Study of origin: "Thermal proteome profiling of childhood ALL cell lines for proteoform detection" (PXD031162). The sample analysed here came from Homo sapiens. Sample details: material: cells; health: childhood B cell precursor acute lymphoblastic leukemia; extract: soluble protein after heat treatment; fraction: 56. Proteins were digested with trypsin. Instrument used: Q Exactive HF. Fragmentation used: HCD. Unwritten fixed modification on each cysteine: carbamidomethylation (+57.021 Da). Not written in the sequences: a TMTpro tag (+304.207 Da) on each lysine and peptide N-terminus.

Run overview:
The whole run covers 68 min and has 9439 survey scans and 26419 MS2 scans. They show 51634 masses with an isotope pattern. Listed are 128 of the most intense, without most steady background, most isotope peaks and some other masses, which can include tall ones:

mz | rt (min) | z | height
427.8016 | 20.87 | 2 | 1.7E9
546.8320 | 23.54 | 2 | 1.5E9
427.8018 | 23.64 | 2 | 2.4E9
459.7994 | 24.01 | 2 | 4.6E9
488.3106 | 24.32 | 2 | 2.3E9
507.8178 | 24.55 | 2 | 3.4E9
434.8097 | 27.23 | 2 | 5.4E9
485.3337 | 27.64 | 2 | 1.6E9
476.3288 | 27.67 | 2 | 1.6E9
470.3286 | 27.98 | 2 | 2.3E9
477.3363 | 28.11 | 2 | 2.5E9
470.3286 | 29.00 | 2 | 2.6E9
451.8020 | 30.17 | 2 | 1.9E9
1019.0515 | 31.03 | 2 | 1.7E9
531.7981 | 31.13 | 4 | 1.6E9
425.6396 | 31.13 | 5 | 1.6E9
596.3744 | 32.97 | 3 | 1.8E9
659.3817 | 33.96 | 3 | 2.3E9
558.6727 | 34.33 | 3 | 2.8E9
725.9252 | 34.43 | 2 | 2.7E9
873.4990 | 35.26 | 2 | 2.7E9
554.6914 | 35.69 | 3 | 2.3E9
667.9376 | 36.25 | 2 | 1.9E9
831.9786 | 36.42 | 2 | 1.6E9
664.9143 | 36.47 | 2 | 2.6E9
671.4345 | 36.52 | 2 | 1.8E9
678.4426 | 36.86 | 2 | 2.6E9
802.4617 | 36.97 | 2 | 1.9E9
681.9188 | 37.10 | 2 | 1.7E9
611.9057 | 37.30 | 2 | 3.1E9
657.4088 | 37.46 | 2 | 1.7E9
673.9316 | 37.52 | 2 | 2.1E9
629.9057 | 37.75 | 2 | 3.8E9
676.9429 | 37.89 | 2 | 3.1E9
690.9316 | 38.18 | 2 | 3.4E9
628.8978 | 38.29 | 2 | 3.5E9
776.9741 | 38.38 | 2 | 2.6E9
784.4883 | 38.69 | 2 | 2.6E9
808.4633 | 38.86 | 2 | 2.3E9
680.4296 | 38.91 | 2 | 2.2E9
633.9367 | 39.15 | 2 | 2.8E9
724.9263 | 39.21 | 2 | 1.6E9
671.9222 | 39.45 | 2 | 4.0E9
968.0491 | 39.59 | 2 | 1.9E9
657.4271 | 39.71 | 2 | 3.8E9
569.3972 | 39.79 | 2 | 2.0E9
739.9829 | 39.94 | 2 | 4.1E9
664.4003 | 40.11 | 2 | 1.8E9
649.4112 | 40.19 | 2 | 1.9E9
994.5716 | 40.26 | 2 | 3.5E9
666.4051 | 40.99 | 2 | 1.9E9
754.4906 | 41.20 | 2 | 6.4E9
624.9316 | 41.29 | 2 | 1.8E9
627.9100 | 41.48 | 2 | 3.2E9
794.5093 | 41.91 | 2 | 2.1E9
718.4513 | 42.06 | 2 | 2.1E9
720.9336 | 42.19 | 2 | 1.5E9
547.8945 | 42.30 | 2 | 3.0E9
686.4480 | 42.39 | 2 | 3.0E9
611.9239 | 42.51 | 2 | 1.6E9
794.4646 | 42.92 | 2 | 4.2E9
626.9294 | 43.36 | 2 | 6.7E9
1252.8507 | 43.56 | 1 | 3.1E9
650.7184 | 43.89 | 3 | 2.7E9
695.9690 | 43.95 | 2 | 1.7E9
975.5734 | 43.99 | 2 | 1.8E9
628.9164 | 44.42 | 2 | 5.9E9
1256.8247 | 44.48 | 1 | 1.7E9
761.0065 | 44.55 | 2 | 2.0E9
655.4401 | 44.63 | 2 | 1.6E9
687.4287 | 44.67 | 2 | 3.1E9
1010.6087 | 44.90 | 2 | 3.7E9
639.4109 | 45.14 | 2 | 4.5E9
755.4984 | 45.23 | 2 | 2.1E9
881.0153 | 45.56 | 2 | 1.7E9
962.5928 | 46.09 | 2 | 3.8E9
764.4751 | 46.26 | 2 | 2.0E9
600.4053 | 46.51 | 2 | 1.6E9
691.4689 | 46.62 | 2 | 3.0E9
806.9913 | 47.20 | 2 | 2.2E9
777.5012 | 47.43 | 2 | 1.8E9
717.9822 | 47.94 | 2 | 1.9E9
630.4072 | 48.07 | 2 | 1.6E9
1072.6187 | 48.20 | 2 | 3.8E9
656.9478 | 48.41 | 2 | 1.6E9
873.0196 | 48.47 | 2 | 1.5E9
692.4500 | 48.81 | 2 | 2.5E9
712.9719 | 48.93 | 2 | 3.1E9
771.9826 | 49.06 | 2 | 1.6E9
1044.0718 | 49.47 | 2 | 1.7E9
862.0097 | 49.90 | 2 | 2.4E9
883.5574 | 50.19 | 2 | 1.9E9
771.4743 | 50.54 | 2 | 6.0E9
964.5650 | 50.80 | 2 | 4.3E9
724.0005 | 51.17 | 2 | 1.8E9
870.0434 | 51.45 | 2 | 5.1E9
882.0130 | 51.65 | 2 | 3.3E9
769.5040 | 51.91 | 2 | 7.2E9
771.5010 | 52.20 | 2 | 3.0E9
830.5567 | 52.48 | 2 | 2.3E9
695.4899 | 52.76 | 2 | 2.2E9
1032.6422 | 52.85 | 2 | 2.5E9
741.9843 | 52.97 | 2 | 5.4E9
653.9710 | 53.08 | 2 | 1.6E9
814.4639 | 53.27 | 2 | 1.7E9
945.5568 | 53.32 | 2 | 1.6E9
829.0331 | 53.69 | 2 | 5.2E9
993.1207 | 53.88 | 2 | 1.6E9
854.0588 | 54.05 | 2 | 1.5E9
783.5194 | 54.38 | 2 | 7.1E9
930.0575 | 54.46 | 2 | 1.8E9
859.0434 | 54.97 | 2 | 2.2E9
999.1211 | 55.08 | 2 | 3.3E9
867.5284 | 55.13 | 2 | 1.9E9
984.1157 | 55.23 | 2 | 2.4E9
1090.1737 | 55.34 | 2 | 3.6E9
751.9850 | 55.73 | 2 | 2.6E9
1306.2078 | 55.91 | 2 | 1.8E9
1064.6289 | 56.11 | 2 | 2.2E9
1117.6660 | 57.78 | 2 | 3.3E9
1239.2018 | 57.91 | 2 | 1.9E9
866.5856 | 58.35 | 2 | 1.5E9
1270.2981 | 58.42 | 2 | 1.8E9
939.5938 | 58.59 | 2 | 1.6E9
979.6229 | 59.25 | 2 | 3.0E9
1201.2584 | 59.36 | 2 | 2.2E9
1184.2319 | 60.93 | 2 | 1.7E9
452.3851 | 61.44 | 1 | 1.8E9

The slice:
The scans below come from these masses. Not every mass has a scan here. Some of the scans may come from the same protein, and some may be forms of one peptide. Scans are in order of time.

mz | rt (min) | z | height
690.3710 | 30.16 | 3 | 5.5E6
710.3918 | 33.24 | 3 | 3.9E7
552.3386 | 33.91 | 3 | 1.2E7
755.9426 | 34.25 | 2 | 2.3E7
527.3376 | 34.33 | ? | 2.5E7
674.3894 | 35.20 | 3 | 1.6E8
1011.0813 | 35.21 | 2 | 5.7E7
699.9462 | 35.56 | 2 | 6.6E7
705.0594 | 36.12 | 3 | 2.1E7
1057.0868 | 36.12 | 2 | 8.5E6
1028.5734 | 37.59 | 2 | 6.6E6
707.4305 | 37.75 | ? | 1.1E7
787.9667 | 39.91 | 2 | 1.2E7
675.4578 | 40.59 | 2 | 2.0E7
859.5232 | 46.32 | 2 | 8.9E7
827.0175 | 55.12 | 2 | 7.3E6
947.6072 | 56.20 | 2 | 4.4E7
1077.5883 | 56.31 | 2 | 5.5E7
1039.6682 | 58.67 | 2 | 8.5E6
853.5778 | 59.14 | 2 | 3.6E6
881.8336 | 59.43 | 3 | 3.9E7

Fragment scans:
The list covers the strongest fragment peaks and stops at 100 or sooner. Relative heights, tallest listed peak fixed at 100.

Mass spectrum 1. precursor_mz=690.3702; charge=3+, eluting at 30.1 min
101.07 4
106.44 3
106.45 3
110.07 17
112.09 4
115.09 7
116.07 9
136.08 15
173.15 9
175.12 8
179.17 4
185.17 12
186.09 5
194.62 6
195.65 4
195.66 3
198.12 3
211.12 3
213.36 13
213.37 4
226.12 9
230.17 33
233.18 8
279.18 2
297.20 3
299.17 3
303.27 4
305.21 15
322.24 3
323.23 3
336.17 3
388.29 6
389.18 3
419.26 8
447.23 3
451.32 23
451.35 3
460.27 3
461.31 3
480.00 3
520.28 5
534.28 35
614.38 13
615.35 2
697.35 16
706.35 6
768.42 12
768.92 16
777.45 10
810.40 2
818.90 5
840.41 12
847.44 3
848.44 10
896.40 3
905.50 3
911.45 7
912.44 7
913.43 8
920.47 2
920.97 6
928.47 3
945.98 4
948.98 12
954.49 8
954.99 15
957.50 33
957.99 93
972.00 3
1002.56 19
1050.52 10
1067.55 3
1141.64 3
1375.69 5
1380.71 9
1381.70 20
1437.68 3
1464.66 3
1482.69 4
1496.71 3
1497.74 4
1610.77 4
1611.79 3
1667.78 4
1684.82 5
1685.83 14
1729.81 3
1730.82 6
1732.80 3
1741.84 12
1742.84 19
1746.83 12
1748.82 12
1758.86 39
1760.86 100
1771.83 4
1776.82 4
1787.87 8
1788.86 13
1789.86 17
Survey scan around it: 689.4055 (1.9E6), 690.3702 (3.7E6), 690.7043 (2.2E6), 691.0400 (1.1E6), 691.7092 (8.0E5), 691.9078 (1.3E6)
Hits:
  NDYE(+14.02)ARPQYYK	fairly confident
Annotated peaks:
  534.28 b2+
  451.32 y1+
  1002.56 y5+
  768.92 y9++ iso1
  697.35 b3+
  136.08 Y immonium
  305.21 whole tag
  614.38 y2+
  840.41 b4+
  768.42 y9++
  1050.52 b6-NH3+
  777.45 y3+
  419.26 b1+
  911.45 b5+
  112.09 R-NH3 immonium
  101.07 Q immonium
  905.50 y4+
  1141.64 y6-NH3+
  1067.55 b6+
  615.35 y7++

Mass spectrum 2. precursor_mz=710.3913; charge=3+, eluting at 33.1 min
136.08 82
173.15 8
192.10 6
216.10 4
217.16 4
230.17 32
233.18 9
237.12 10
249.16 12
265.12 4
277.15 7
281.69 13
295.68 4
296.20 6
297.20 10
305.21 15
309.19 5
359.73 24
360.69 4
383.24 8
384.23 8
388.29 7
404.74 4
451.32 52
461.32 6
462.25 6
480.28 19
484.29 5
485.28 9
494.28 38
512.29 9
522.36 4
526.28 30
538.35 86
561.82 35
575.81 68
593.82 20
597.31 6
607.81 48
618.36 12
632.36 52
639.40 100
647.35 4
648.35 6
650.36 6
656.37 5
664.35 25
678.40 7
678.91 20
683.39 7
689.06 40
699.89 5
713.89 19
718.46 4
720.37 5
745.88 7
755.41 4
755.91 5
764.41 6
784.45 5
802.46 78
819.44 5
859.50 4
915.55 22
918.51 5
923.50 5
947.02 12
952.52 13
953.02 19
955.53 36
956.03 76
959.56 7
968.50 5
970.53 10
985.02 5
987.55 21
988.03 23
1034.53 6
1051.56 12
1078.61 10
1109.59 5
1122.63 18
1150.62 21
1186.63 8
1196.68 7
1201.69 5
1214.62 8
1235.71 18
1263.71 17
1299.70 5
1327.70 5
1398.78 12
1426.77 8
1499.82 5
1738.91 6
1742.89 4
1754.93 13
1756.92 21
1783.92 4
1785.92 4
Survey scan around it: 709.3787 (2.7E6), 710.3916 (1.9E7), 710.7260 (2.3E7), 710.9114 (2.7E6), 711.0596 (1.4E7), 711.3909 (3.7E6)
Hits:
  REM(+15.99)VSQYLYTSK	confident
Annotated peaks:
  639.40 y3+
  538.35 y2+
  136.08 Y immonium
  802.46 y4+
  451.32 y1+
  607.81 b7++
  689.06 parent-CH4SO+++
  526.28 b6++
  664.35 b8++
  915.55 y5+
  1150.62 b7-CH4SO+
  987.55 b6-CH4SO+
  1263.71 b8-CH4SO+
  305.21 whole tag
  1051.56 b6+
  1078.61 y6+
  1214.62 b7+
  1426.77 b9-CH4SO+
  1186.63 a7+
  745.88 b9++
  461.32 b1+
  462.25 b5++
  1034.53 b6-NH3+
  1327.70 b8+
  784.45 y4-H2O+
  1299.70 a8+
  720.37 b3-NH3+
  819.44 b4-NH3+
  923.50 b5+
  295.68 b2++
  859.50 b5-CH4SO+
  360.69 b3-NH3++

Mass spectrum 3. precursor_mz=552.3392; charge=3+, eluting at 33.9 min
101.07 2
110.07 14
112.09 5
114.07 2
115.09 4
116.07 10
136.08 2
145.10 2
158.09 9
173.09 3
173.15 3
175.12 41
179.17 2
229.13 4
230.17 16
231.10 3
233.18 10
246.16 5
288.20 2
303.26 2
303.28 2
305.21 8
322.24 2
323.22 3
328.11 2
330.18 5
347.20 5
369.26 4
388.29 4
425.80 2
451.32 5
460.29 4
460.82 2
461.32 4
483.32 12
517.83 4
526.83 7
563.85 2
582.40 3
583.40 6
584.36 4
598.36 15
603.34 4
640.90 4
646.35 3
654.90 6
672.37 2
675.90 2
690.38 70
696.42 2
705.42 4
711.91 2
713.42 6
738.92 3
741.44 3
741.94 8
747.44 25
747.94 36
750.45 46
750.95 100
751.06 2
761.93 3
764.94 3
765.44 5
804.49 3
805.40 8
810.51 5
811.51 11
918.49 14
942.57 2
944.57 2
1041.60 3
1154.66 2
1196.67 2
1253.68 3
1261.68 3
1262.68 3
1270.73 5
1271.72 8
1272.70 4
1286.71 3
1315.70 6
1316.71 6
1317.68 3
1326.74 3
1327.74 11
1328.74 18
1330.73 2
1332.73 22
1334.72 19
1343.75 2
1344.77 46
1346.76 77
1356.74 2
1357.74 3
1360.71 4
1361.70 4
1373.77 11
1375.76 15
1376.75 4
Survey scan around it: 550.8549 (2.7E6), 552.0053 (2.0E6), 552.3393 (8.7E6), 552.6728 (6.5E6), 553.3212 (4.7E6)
Hits:
  KLDSE(+14.02)LTAR	fairly confident
Annotated peaks:
  690.38 y6+
  175.12 y1+
  598.36 b5++
  918.49 y8+
  483.32 b3++
  158.09 y1-NH3+
  305.21 whole tag
  805.40 y7+
  526.83 b4++
  654.90 b6++
  330.18 y3-NH3+
  112.09 R-NH3 immonium
  246.16 y2+
  347.20 y3+
  705.42 b7++
  369.26 b1++
  229.13 y2-NH3+
  460.29 y4+
  603.34 y5+
  517.83 b4-H2O++
  696.42 b7-H2O++
  672.37 y6-H2O+
  425.80 b2++

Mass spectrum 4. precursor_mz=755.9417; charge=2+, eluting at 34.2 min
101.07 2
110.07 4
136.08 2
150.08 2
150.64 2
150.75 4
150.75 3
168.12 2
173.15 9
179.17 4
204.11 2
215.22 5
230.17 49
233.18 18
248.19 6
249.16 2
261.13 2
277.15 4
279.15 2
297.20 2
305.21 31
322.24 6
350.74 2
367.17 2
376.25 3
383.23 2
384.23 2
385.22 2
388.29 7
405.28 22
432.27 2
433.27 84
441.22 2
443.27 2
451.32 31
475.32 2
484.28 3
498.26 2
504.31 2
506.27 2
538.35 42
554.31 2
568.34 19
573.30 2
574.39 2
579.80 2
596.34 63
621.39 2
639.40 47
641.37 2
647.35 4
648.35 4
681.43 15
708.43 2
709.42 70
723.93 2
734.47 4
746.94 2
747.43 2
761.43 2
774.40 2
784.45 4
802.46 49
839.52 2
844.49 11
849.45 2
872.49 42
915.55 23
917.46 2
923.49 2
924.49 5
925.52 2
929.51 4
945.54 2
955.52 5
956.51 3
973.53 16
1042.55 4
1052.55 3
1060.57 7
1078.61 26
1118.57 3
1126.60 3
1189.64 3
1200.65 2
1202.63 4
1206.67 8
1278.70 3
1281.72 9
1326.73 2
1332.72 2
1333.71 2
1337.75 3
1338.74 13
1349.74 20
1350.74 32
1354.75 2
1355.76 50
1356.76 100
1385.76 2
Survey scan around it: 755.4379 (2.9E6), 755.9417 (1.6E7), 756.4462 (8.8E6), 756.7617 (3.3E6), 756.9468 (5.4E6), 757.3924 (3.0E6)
Against scan 2, the neutral mass is about 618.28 Da lighter. Recurring here: scan 2's y1+, y2+, y3+, y4+, y5+ and y6+. Shifted by that mass: scan 2's b6+ to 433.27 (b1+ here), b7+ to 596.34 (b2+ here), b8+ to 709.42 (b3+ here).
Hits:
  QYLYTSK	confident
Annotated peaks:
  433.27 b1+
  709.42 b3+
  596.34 b2+
  802.46 y4+
  639.40 y3+
  538.35 y2+
  872.49 b4+
  451.32 y1+
  305.21 whole tag
  1078.61 y6+
  915.55 y5+
  405.28 a1+
  568.34 a2+
  973.53 b5+
  681.43 a3+
  844.49 a4+
  1060.57 b6+
  955.52 b5-H2O+
  1042.55 b6-H2O+
  277.15 int. YL
  784.45 y4-H2O+
  956.51 b5-NH3+
  621.39 y3-H2O+
  747.43 parent-NH3++
  945.54 a5+
  249.16 int. YL-CO
  136.08 Y immonium
  101.07 Q immonium
  746.94 parent-H2O++

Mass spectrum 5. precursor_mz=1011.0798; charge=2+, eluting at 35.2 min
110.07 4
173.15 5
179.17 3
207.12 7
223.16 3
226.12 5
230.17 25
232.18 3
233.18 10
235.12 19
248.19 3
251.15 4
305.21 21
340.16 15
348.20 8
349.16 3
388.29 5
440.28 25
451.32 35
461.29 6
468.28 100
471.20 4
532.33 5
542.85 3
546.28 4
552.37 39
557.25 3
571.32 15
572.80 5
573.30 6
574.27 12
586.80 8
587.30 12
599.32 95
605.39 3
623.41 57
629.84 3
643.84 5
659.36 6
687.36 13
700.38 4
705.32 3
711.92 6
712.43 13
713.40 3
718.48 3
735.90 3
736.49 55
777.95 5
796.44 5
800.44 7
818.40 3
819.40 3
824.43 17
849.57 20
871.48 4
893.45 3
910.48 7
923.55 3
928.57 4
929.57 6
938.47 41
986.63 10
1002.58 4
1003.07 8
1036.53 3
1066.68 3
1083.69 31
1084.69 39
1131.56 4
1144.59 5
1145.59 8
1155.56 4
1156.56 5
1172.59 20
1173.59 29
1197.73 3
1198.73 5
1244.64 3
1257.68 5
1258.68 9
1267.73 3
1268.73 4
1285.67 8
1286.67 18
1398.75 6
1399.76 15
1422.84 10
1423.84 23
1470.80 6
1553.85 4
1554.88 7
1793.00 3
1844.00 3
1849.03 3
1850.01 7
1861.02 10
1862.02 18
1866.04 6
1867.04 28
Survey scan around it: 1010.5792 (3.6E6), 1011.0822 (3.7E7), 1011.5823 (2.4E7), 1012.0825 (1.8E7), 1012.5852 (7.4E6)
Hits:
  YMPQNPHIIATK	confident
Annotated peaks:
  468.28 b1+
  599.32 b2+
  623.41 y3+
  736.49 y4+
  938.47 b5+
  552.37 y2+
  1084.69 y7+ iso1
  451.32 y1+
  1083.69 y7+
  1173.59 b7+ iso1
  440.28 a1+
  305.21 whole tag
  849.57 y5+
  1172.59 b7+
  235.12 int. PH
  824.43 b4+
  571.32 a2+
  340.16 int. PQN
  687.36 int. PQNPHI
  574.27 int. PQNPH
  986.63 y6+
  1422.84 y10+
  348.20 int. PHI
  1285.67 b8+
  586.80 b7++
  207.12 int. PH-CO
  910.48 a5+
  461.29 int. PHII
  711.92 y10++
  1398.75 b9+
  1156.56 b7-NH3+ iso1
  796.44 a4+
  1144.59 a7+
  1257.68 a8+
  226.12 int. PQ
  532.33 int. PHIIA
  471.20 int. MPQN
  251.15 int. HI
  1155.56 b7-NH3+
  110.07 H immonium
  1197.73 y8+
  349.16 int. NPH
  223.16 int. HI-CO
  718.48 y4-H2O+
  605.39 y3-H2O+

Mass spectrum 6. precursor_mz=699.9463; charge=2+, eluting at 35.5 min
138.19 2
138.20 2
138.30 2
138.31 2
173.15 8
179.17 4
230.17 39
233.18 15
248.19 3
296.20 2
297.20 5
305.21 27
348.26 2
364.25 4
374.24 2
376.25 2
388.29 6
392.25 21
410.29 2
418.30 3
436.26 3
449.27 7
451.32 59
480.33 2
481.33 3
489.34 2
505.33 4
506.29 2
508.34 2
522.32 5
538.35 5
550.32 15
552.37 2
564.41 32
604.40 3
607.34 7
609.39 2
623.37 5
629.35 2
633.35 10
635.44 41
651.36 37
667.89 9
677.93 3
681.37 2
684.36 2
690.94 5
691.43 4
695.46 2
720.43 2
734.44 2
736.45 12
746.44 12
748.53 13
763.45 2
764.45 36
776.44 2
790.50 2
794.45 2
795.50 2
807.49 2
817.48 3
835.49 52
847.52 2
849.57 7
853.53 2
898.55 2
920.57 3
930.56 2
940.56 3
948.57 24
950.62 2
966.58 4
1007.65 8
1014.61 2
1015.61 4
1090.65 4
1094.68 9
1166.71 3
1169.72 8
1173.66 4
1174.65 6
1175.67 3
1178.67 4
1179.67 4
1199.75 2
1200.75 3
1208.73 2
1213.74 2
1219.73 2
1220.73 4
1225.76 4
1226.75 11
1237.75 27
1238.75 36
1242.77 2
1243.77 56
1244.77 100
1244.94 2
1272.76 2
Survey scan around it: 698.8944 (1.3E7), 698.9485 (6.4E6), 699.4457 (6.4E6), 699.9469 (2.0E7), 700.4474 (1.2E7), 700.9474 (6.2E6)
Hits:
  SGTTIALK	confident
Annotated peaks:
  451.32 y1+
  835.49 b6+
  635.44 y3+
  651.36 b4+
  764.45 b5+
  564.41 y2+
  305.21 whole tag
  948.57 b7+
  392.25 b1+
  550.32 b3+
  748.53 y4+
  746.44 b5-H2O+
  736.45 a5+
  633.35 b4-H2O+
  1007.65 y7+
  849.57 y5+
  449.27 b2+
  522.32 a3+
  623.37 a4+
  690.94 parent-H2O++
  364.25 a1+
  691.43 parent-NH3++
  817.48 b6-H2O+
  920.57 a7+
  807.49 a6+
  930.56 b7-H2O+
  950.62 y6+

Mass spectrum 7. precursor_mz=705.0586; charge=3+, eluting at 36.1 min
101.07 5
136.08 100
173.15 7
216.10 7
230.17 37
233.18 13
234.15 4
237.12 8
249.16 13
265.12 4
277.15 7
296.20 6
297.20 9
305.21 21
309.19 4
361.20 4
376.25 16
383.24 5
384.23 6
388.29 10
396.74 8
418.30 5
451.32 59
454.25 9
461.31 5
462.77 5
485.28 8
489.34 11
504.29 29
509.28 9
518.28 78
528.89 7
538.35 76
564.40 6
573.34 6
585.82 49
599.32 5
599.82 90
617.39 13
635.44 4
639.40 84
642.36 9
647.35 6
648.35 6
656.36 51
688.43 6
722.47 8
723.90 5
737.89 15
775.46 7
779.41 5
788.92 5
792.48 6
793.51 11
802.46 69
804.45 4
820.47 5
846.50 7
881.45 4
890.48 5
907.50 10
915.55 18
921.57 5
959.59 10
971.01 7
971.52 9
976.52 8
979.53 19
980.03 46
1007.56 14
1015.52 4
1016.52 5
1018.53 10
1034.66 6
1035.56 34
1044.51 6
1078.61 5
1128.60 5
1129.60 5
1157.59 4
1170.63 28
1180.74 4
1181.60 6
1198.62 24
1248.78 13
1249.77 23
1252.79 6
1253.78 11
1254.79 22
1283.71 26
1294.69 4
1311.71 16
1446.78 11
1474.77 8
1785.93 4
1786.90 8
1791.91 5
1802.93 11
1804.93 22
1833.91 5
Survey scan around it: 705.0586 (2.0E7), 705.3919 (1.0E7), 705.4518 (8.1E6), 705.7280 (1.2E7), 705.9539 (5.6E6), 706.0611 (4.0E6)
Relative to scan 2, the neutral mass is about 16.00 Da lighter. The peaks in common include that scan's b1+, y1+, y2+, y3+, y4+, y5+ and y6+. Moved by the same mass, divided by the ion's charge: scan 2's b5+ to 907.50, b5++ to 454.25, b6+ to 1035.56, b6++ to 518.28, b7+ to 1198.62.
Hits:
  REMVSQYLYTSK	confident
Annotated peaks:
  136.08 Y immonium
  599.82 b7++
  639.40 y3+
  518.28 b6++
  538.35 y2+
  802.46 y4+
  451.32 y1+
  656.36 b8++
  1035.56 b6+
  1170.63 a7+
  1283.71 a8+
  1198.62 b7+
  305.21 whole tag
  915.55 y5+
  1311.71 b8+
  737.89 b9++
  1007.56 a6+
  249.16 int. YL-CO
  1446.78 a9+
  1018.53 b6-NH3+
  907.50 b5+
  454.25 b5++
  509.28 b6-H2O++
  1474.77 b9+
  237.12 int. YT-CO
  277.15 int. YL
  216.10 int. SQ
  1181.60 b7-NH3+
  792.48 a4+
  779.41 b10-H2O++
  461.31 b1+
  820.47 b4+
  1078.61 y6+
  101.07 Q immonium
  890.48 b5-NH3+
  1294.69 b8-NH3+
  361.20 b3++
  265.12 int. YT

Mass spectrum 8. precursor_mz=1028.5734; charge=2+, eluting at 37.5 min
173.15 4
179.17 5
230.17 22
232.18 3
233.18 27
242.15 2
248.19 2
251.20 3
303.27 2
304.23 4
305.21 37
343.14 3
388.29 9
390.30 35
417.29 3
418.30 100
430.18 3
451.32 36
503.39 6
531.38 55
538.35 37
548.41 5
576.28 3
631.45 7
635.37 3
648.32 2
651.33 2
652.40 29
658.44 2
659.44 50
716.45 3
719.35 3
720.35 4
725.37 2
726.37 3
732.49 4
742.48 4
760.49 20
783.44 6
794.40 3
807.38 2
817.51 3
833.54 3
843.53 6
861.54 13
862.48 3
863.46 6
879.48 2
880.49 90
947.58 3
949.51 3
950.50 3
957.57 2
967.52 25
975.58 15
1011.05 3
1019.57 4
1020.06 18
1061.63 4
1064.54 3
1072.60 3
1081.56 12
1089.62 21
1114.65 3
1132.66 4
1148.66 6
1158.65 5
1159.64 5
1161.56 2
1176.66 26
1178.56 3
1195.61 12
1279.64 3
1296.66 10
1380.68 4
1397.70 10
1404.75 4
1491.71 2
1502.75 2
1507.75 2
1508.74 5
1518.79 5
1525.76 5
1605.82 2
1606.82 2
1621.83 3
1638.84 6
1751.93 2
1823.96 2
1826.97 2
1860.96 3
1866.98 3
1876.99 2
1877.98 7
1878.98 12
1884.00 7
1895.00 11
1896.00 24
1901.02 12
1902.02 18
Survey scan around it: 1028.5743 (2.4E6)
Hits:
  LLQTTNNSPMNSK	confident
Annotated peaks:
  418.30 b1+
  880.49 y5+
  531.38 b2+
  659.44 b3+
  305.21 whole tag
  538.35 y2+
  451.32 y1+
  390.30 a1+
  652.40 y3+
  1176.66 b8+
  967.52 y6+
  1089.62 b7+
  760.49 b4+
  1020.06 parent-NH3++
  975.58 b6+
  861.54 b5+
  1195.61 y8+
  1081.56 y7+
  1397.70 y10+
  1296.66 y9+
  631.45 a3+
  1148.66 a8+
  1638.84 y12+
  863.46 y5-NH3+
  503.39 a2+
  843.53 b5-H2O+
  783.44 y4+
  1158.65 b8-H2O+
  1159.64 b8-NH3+
  1525.76 y11+
  1508.74 y11-NH3+
  1518.79 b11+
  742.48 b4-H2O+
  1404.75 b10+
  732.49 a4+
  1061.63 a7+
  1019.57 parent-H2O++
  1380.68 y10-NH3+
  343.14 int. PMN
  1279.64 y9-NH3+
  635.37 y3-NH3+
  430.18 int. NSPM
  950.50 y6-NH3+
  833.54 a5+
  862.48 y5-H2O+
  1621.83 y12-NH3+
  1064.54 y7-NH3+
  949.51 y6-H2O+
  947.58 a6+
  1072.60 b7-NH3+
  1606.82 b12+ iso1
  957.57 b6-H2O+
  1605.82 b12+
  242.15 int. LQ
  1507.75 y11-H2O+

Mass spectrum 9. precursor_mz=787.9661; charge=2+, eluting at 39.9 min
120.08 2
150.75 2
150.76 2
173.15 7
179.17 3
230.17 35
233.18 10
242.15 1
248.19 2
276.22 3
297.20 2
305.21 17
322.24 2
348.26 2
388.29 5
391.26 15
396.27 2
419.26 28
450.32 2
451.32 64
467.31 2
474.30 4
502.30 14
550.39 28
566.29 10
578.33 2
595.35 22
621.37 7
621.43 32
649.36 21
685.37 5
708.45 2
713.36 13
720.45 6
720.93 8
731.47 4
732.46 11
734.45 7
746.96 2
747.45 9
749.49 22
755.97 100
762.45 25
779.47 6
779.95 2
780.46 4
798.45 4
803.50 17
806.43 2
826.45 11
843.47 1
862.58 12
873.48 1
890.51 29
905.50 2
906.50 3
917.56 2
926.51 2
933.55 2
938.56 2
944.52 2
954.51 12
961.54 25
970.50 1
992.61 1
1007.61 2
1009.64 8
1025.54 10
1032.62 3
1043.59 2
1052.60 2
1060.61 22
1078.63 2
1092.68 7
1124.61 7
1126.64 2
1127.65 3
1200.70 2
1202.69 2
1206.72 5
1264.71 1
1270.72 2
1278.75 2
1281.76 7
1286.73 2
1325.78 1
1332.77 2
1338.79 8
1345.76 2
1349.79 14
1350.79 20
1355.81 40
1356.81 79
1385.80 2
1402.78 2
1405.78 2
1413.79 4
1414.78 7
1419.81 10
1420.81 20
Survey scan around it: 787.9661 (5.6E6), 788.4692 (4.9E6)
Hits:
  NM(+15.99)FLQAVK	confident
Annotated peaks:
  755.97 parent-CH4SO++
  451.32 y1+
  621.43 y3+
  890.51 b5-CH4SO+
  550.39 y2+
  419.26 b1+
  762.45 b4-CH4SO+
  961.54 b6-CH4SO+
  749.49 y4+
  1060.61 b7-CH4SO+
  649.36 b3-CH4SO+
  305.21 whole tag
  391.26 a1+
  502.30 b2-CH4SO+
  713.36 b3+
  954.51 b5+
  826.45 b4+
  732.46 y4-NH3+
  566.29 b2+
  1025.54 b6+
  1009.64 y6+
  1092.68 y7-CH4SO+
  1124.61 b7+
  685.37 a3+
  798.45 a4+
  731.47 y4-H2O+
  926.51 a5+
  120.08 F immonium
  992.61 y6-NH3+

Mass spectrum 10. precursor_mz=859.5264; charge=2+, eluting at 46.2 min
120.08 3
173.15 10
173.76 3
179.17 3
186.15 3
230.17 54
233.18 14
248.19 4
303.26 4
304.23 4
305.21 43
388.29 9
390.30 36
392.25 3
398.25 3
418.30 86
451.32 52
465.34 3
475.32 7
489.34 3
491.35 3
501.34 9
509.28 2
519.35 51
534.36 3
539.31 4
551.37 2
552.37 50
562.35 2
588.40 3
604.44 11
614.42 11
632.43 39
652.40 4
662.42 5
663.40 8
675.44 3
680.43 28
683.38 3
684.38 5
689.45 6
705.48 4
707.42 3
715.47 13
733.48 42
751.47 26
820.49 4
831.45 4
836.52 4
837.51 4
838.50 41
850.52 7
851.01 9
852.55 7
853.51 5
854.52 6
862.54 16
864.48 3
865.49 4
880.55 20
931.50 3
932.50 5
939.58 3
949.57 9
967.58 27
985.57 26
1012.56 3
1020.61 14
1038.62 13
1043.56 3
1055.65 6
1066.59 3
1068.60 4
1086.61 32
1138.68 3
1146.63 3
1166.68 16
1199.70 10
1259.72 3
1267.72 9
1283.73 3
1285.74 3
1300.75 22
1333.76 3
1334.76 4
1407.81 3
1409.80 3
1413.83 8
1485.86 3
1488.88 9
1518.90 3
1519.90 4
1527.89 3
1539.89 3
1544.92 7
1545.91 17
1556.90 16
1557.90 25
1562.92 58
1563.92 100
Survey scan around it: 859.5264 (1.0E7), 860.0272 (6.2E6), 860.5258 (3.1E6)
Hits:
  LTLTFSAQTK	confident
Annotated peaks:
  418.30 b1+
  451.32 y1+
  519.35 b2+
  552.37 y2+
  305.21 whole tag
  733.48 b4+
  838.50 y5+
  632.43 b3+
  390.30 a1+
  1086.61 y7+
  680.43 y3+
  967.58 b6+
  751.47 y4+
  985.57 y6+
  1300.75 y9+
  880.55 b5+
  862.54 b5-H2O+
  1166.68 b8+
  1020.61 b7-H2O+
  715.47 b4-H2O+
  1038.62 b7+
  604.44 a3+
  614.42 b3-H2O+
  1199.70 y8+
  851.01 parent-NH3++
  501.34 b2-H2O+
  1267.72 b9+
  949.57 b6-H2O+
  663.40 y3-NH3+
  850.52 parent-H2O++
  852.55 a5+
  662.42 y3-H2O+
  1068.60 y7-H2O+
  820.49 y5-H2O+
  705.48 a4+
  534.36 y2-H2O+
  939.58 a6+
  491.35 a2+
  1138.68 a8+
  1283.73 y9-NH3+
  120.08 F immonium

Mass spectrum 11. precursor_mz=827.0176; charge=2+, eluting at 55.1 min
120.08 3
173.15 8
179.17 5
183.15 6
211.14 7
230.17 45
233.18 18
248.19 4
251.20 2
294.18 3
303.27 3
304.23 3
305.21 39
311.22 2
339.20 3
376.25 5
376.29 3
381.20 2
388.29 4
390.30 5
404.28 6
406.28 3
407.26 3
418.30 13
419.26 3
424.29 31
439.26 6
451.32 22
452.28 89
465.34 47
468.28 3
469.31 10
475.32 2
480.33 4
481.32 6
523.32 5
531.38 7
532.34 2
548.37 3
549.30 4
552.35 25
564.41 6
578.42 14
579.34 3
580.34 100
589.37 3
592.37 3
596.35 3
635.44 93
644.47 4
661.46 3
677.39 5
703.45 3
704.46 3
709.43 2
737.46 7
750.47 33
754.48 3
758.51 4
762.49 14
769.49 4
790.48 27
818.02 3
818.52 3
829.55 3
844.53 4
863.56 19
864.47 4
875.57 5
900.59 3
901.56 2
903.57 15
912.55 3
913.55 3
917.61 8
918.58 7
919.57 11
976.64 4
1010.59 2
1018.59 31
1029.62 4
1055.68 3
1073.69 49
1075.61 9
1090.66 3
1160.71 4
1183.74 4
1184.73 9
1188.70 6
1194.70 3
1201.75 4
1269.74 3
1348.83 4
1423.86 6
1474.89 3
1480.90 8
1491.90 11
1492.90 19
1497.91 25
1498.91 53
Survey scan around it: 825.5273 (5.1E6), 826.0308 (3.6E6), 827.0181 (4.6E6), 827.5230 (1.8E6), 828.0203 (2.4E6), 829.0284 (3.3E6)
Hits: unassigned

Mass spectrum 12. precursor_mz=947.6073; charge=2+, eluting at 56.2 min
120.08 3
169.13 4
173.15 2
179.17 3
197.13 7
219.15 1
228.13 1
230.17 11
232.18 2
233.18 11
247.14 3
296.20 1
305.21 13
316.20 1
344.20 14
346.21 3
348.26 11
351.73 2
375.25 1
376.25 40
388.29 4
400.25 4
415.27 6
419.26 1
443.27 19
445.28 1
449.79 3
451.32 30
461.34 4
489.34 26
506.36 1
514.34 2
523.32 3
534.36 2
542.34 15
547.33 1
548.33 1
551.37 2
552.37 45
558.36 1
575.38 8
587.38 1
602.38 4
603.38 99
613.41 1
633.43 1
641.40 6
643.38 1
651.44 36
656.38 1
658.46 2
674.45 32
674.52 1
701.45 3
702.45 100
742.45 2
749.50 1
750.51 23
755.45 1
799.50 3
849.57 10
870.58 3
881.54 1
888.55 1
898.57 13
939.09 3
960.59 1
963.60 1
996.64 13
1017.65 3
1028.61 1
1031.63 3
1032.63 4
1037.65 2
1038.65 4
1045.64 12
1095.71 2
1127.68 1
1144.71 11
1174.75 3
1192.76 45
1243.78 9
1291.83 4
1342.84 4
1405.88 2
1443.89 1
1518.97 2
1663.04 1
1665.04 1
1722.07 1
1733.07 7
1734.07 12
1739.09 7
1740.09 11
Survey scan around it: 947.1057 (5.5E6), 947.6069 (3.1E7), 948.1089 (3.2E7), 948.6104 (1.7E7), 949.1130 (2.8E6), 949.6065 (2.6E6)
Hits:
  ALNVPVFVVVTK	confident
Annotated peaks:
  702.45 b4+
  603.38 b3+
  552.37 y2+
  1192.76 y8+
  376.25 b1+
  651.44 y3+
  674.45 a4+
  451.32 y1+
  489.34 b2+
  750.51 y4+
  443.27 int. VPVF
  542.34 int. PVFVV
  344.20 int. PVF
  305.21 whole tag
  898.57 b6+
  996.64 y6+
  1045.64 b7+
  1144.71 b8+
  348.26 a1+
  849.57 y5+
  1243.78 b9+
  575.38 a3+
  197.13 int. VP
  641.40 int. PVFVVV
  1291.83 y9+
  1342.84 b10+
  461.34 a2+
  169.13 int. VP-CO
  799.50 b5+
  939.09 parent-NH3++
  120.08 F immonium
  346.21 int. VFV
  247.14 int. VF
  1174.75 y8-H2O+
  870.58 a6+
  1017.65 a7+
  1405.88 y10+
  1518.97 y11+
  1095.71 y7+
  534.36 y2-H2O+
  445.28 int. VFVV
  228.13 int. LN
  633.43 y3-H2O+
  881.54 b6-NH3+
  219.15 int. VF-CO
  1443.89 b11+
  1127.68 b8-NH3+
  1028.61 b7-NH3+
  296.20 int. VPV

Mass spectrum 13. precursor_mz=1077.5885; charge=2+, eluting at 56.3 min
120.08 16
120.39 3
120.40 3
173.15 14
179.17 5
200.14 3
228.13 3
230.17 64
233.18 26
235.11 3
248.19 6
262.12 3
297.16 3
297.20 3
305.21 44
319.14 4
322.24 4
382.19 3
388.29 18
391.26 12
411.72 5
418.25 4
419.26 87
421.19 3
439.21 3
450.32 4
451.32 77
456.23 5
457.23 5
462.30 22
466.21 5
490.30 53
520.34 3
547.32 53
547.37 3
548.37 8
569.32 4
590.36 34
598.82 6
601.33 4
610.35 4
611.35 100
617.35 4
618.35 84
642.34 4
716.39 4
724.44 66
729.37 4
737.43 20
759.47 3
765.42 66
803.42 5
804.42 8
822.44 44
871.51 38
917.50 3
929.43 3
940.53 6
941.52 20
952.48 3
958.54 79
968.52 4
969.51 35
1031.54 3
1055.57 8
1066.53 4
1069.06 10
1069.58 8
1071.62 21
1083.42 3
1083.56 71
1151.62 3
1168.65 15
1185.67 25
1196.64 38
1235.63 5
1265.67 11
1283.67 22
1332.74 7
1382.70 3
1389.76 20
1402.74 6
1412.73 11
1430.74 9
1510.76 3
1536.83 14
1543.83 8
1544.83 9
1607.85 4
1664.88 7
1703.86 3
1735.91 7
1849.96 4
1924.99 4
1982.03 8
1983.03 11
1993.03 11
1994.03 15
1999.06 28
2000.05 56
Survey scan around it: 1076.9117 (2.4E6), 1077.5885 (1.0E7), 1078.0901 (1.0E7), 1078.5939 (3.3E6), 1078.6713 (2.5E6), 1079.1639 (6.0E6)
Hits:
  NAGAFGFNISFLCK	confident
Annotated peaks:
  611.35 y2+
  419.26 b1+
  618.35 b4+
  958.54 y5+
  451.32 y1+
  1083.56 b8+
  724.44 y3+
  765.42 b5+
  547.32 b3+
  490.30 b2+
  822.44 b6+
  305.21 whole tag
  1196.64 b9+
  871.51 y4+
  969.51 b7+
  590.36 a4+
  1185.67 y7+
  462.30 a2+
  1283.67 b10+
  1071.62 y6+
  1389.76 y9+
  941.52 a7+
  737.43 a5+
  120.08 F immonium
  1168.65 y7-NH3+
  1536.83 y10+
  391.26 a1+
  1265.67 b10-H2O+
  1412.73 b11-H2O+
  1430.74 b11+
  1544.83 b12+ iso1
  1543.83 b12+
  1055.57 a8+
  1332.74 y8+
  1735.91 y13+
  1664.88 y12+
  1402.74 a11+
  940.53 y5-H2O+
  466.21 int. FGFN
  601.33 b4-NH3+
  1066.53 b8-NH3+
  319.14 int. GFN
  1607.85 y11+
  1703.86 b13+
  952.48 b7-NH3+
  262.12 int. FN
  200.14 int. NI-CO
  235.11 int. SF
  228.13 int. NI
  421.19 int. FLC

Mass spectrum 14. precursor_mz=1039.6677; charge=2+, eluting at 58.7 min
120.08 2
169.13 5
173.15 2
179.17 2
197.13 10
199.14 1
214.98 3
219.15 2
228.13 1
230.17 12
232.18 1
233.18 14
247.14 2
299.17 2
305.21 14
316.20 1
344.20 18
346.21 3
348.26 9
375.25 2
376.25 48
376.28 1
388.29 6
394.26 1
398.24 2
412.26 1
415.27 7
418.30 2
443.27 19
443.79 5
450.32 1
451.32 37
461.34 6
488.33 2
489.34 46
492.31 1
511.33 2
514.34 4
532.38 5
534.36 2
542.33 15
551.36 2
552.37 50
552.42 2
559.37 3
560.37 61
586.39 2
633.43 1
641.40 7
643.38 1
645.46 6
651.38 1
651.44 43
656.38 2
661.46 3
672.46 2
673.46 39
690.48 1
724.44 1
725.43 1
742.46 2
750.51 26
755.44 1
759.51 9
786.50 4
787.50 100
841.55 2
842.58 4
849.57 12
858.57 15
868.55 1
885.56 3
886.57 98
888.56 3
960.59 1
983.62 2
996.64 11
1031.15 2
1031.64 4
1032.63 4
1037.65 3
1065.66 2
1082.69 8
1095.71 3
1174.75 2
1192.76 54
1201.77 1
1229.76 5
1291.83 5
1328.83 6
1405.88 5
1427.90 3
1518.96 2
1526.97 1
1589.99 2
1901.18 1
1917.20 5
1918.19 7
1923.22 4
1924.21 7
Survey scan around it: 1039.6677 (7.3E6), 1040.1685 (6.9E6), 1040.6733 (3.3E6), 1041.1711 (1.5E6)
Against scan 12, this peptide measures about 184.12 Da heavier. Shared peaks include that scan's y4+, y5+, y6+, y7+, y8+, y9+, y10+ and y11+. Shifted by that mass: scan 12's b3+ to 787.50 (b5+ here), b4+ to 886.57 (b6+ here), b5+ to 983.62 (b7+ here), b6+ to 1082.69 (b8+ here), b7+ to 1229.76 (b9+ here).
Hits:
  ALALNVPVFVVVTK	confident
Annotated peaks:
  787.50 b5+
  886.57 b6+
  560.37 b3+
  1192.76 y8+
  552.37 y2+
  376.25 b1+
  489.34 b2+
  651.44 y3+
  673.46 b4+
  451.32 y1+
  750.51 y4+
  443.27 int. VPVF
  344.20 int. PVF
  542.33 int. PVFVV
  858.57 a6+
  305.21 whole tag
  849.57 y5+
  996.64 y6+
  197.13 int. VP
  348.26 a1+
  759.51 a5+
  1082.69 b8+
  641.40 int. PVFVVV
  1328.83 b10+
  645.46 a4+
  461.34 a2+
  532.38 a3+
  1229.76 b9+
  1405.88 y10+
  169.13 int. VP-CO
  1291.83 y9+
  786.50 y12-H2O++
  1427.90 b11+
  346.21 int. VFV
  1095.71 y7+
  247.14 int. VF
  1174.75 y8-H2O+
  398.24 int. ALNV
  1518.96 y11+
  219.15 int. VF-CO
  1589.99 y12+
  299.17 int. ALN
  1031.15 parent-NH3++
  1065.66 b8-NH3+
  983.62 b7+
  120.08 F immonium
  534.36 y2-H2O+
  412.26 int. LALN
  1201.77 a9+
  1526.97 b12+
  228.13 int. LN
  633.43 y3-H2O+
  199.14 int. VV

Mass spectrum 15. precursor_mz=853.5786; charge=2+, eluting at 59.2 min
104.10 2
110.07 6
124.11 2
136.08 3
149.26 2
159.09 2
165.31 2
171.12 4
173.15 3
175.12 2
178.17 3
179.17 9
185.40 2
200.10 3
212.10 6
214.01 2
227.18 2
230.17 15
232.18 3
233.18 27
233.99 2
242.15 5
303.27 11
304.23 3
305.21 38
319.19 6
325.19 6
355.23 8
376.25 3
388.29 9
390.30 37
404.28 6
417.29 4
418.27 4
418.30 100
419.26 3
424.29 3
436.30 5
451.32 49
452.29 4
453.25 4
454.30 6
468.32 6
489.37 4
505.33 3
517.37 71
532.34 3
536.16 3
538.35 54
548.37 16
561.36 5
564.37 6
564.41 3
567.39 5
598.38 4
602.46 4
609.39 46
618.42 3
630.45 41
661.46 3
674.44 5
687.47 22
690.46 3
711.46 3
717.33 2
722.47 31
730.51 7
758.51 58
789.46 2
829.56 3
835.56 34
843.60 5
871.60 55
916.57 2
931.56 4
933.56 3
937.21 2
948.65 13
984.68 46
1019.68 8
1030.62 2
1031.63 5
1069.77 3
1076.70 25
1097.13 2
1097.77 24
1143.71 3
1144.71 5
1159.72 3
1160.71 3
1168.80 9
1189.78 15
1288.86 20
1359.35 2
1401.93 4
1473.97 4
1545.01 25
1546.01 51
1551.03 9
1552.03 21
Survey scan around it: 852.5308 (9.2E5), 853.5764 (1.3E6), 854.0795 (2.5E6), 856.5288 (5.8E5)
Hits:
  IVLGAILLASK	confident
Annotated peaks:
  418.30 b1+
  517.37 b2+
  758.51 b5+
  871.60 b6+
  538.35 y2+
  451.32 y1+
  984.68 b7+
  609.39 y3+
  630.45 b3+
  305.21 whole tag
  390.30 a1+
  835.56 y5+
  722.47 y4+
  1076.70 y8+
  1097.77 b8+
  687.47 b4+
  1288.86 y10+
  1189.78 y9+
  948.65 y6+
  1168.80 b9+
  355.23 int. LGAI
  1019.68 y7+
  730.51 a5+
  242.15 int. LGA
  843.60 a6+
  489.37 a2+
  602.46 a3+
  1069.77 a8+
  227.18 int. IL

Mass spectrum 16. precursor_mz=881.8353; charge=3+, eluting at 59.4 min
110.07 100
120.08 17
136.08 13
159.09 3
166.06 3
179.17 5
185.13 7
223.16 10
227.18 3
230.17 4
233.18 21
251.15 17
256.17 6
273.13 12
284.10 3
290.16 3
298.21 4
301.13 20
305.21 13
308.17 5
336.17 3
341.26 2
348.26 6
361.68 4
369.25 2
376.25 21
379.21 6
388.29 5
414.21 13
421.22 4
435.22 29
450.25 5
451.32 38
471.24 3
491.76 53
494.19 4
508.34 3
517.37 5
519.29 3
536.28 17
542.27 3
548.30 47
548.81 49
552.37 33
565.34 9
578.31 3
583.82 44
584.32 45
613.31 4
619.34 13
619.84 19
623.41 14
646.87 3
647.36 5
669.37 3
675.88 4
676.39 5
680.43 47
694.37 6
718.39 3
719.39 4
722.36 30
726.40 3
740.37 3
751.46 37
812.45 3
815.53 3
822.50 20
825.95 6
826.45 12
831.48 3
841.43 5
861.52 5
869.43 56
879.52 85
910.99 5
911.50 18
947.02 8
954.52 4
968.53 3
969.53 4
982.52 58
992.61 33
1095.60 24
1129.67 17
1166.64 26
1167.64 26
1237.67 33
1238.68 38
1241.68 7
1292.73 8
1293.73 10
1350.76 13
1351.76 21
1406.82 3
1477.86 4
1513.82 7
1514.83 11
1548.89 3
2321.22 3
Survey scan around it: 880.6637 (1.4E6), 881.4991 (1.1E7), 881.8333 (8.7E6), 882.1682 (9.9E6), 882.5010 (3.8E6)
Hits:
  ACWFILAAIYHLGAAGATK via the M+1 peak	confident
Annotated peaks:
  110.07 H immonium
  879.52 y7+
  982.52 b5+
  869.43 b4+
  680.43 y4+
  1238.68 b8+ iso1
  451.32 y1+
  751.46 y5+
  992.61 y8+
  1237.67 b8+
  552.37 y2+
  722.36 b3+
  1167.64 b7+ iso1
  1166.64 b7+
  1095.60 b6+
  1351.76 b9+ iso1
  376.25 b1+
  301.13 int. YH
  822.50 y6+
  911.50 b13++ iso1
  120.08 F immonium
  1129.67 y9+
  251.15 int. HL
  536.28 b2+
  623.41 y3+
  1350.76 b9+
  305.21 whole tag
  136.08 Y immonium
  414.21 int. IYH
  826.45 b11++ iso1
  273.13 int. YH-CO
  1514.83 b10+ iso1
  223.16 int. HL-CO
  1293.73 y10+ iso1
  565.34 y9++
  1292.73 y10+
  185.13 int. LA
  1513.82 b10+
  694.37 a3+
  825.95 b11++
  348.26 a1+
  256.17 int. LAA
  379.21 int. HLGA
  841.43 a4+
  910.99 b13++
  308.17 int. HLG
  861.52 y7-H2O+
  954.52 a5+
  494.19 int. CWF
  298.21 int. ILA
  159.09 W immonium
  646.87 y10++
  471.24 int. YHLG
  227.18 int. IL
  369.25 int. ILAA

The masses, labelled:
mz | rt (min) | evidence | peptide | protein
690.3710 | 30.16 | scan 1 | NDYE(+14.02)ARPQYYK | DIAPH1
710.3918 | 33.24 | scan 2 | REM(+15.99)VSQYLYTSK | DIAPH1
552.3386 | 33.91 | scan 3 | KLDSE(+14.02)LTAR | DIAPH1
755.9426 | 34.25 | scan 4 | QYLYTSK | DIAPH1
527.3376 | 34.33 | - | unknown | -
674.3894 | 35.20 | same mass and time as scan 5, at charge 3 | YMPQNPHIIATK | RBBP7
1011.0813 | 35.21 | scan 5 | YMPQNPHIIATK | RBBP7
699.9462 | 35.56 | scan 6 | SGTTIALK | DIAPH1
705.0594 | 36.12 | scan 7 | REMVSQYLYTSK | DIAPH1
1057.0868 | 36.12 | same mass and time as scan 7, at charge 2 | REMVSQYLYTSK | DIAPH1
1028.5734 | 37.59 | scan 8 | LLQTTNNSPMNSK | GTPBP1
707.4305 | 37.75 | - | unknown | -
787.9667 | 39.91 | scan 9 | NM(+15.99)FLQAVK | DIAPH1
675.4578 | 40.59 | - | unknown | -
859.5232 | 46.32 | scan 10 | LTLTFSAQTK | DIAPH1
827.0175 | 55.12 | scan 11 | unknown | -
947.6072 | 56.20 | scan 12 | ALNVPVFVVVTK | GTPBP1
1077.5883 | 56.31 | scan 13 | NAGAFGFNISFLCK | DIAPH1
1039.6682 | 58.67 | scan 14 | ALALNVPVFVVVTK | GTPBP1
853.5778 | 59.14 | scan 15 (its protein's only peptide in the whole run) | IVLGAILLASK | CCNY (or a close relative) (rests on one peptide)
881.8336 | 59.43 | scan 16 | ACWFILAAIYHLGAAGATK via the M+1 peak | MYO18A

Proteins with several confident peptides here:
- Scans 1, 2, 3, 4, 6, 7, 9, 10 and 13: 8 peptides of Protein diaphanous homolog 1 (DIAPH1, O60610). These scans cover residues 122-133, 304-311, 422-432, 487-495, 815-824, 993-1006 and 1143-1150 of its 1272 residues.
- Scans 8, 12 and 14: 3 peptides of GTP-binding protein 1 (GTPBP1, O00178). These scans cover residues 296-309 and 573-585 of its 669 residues.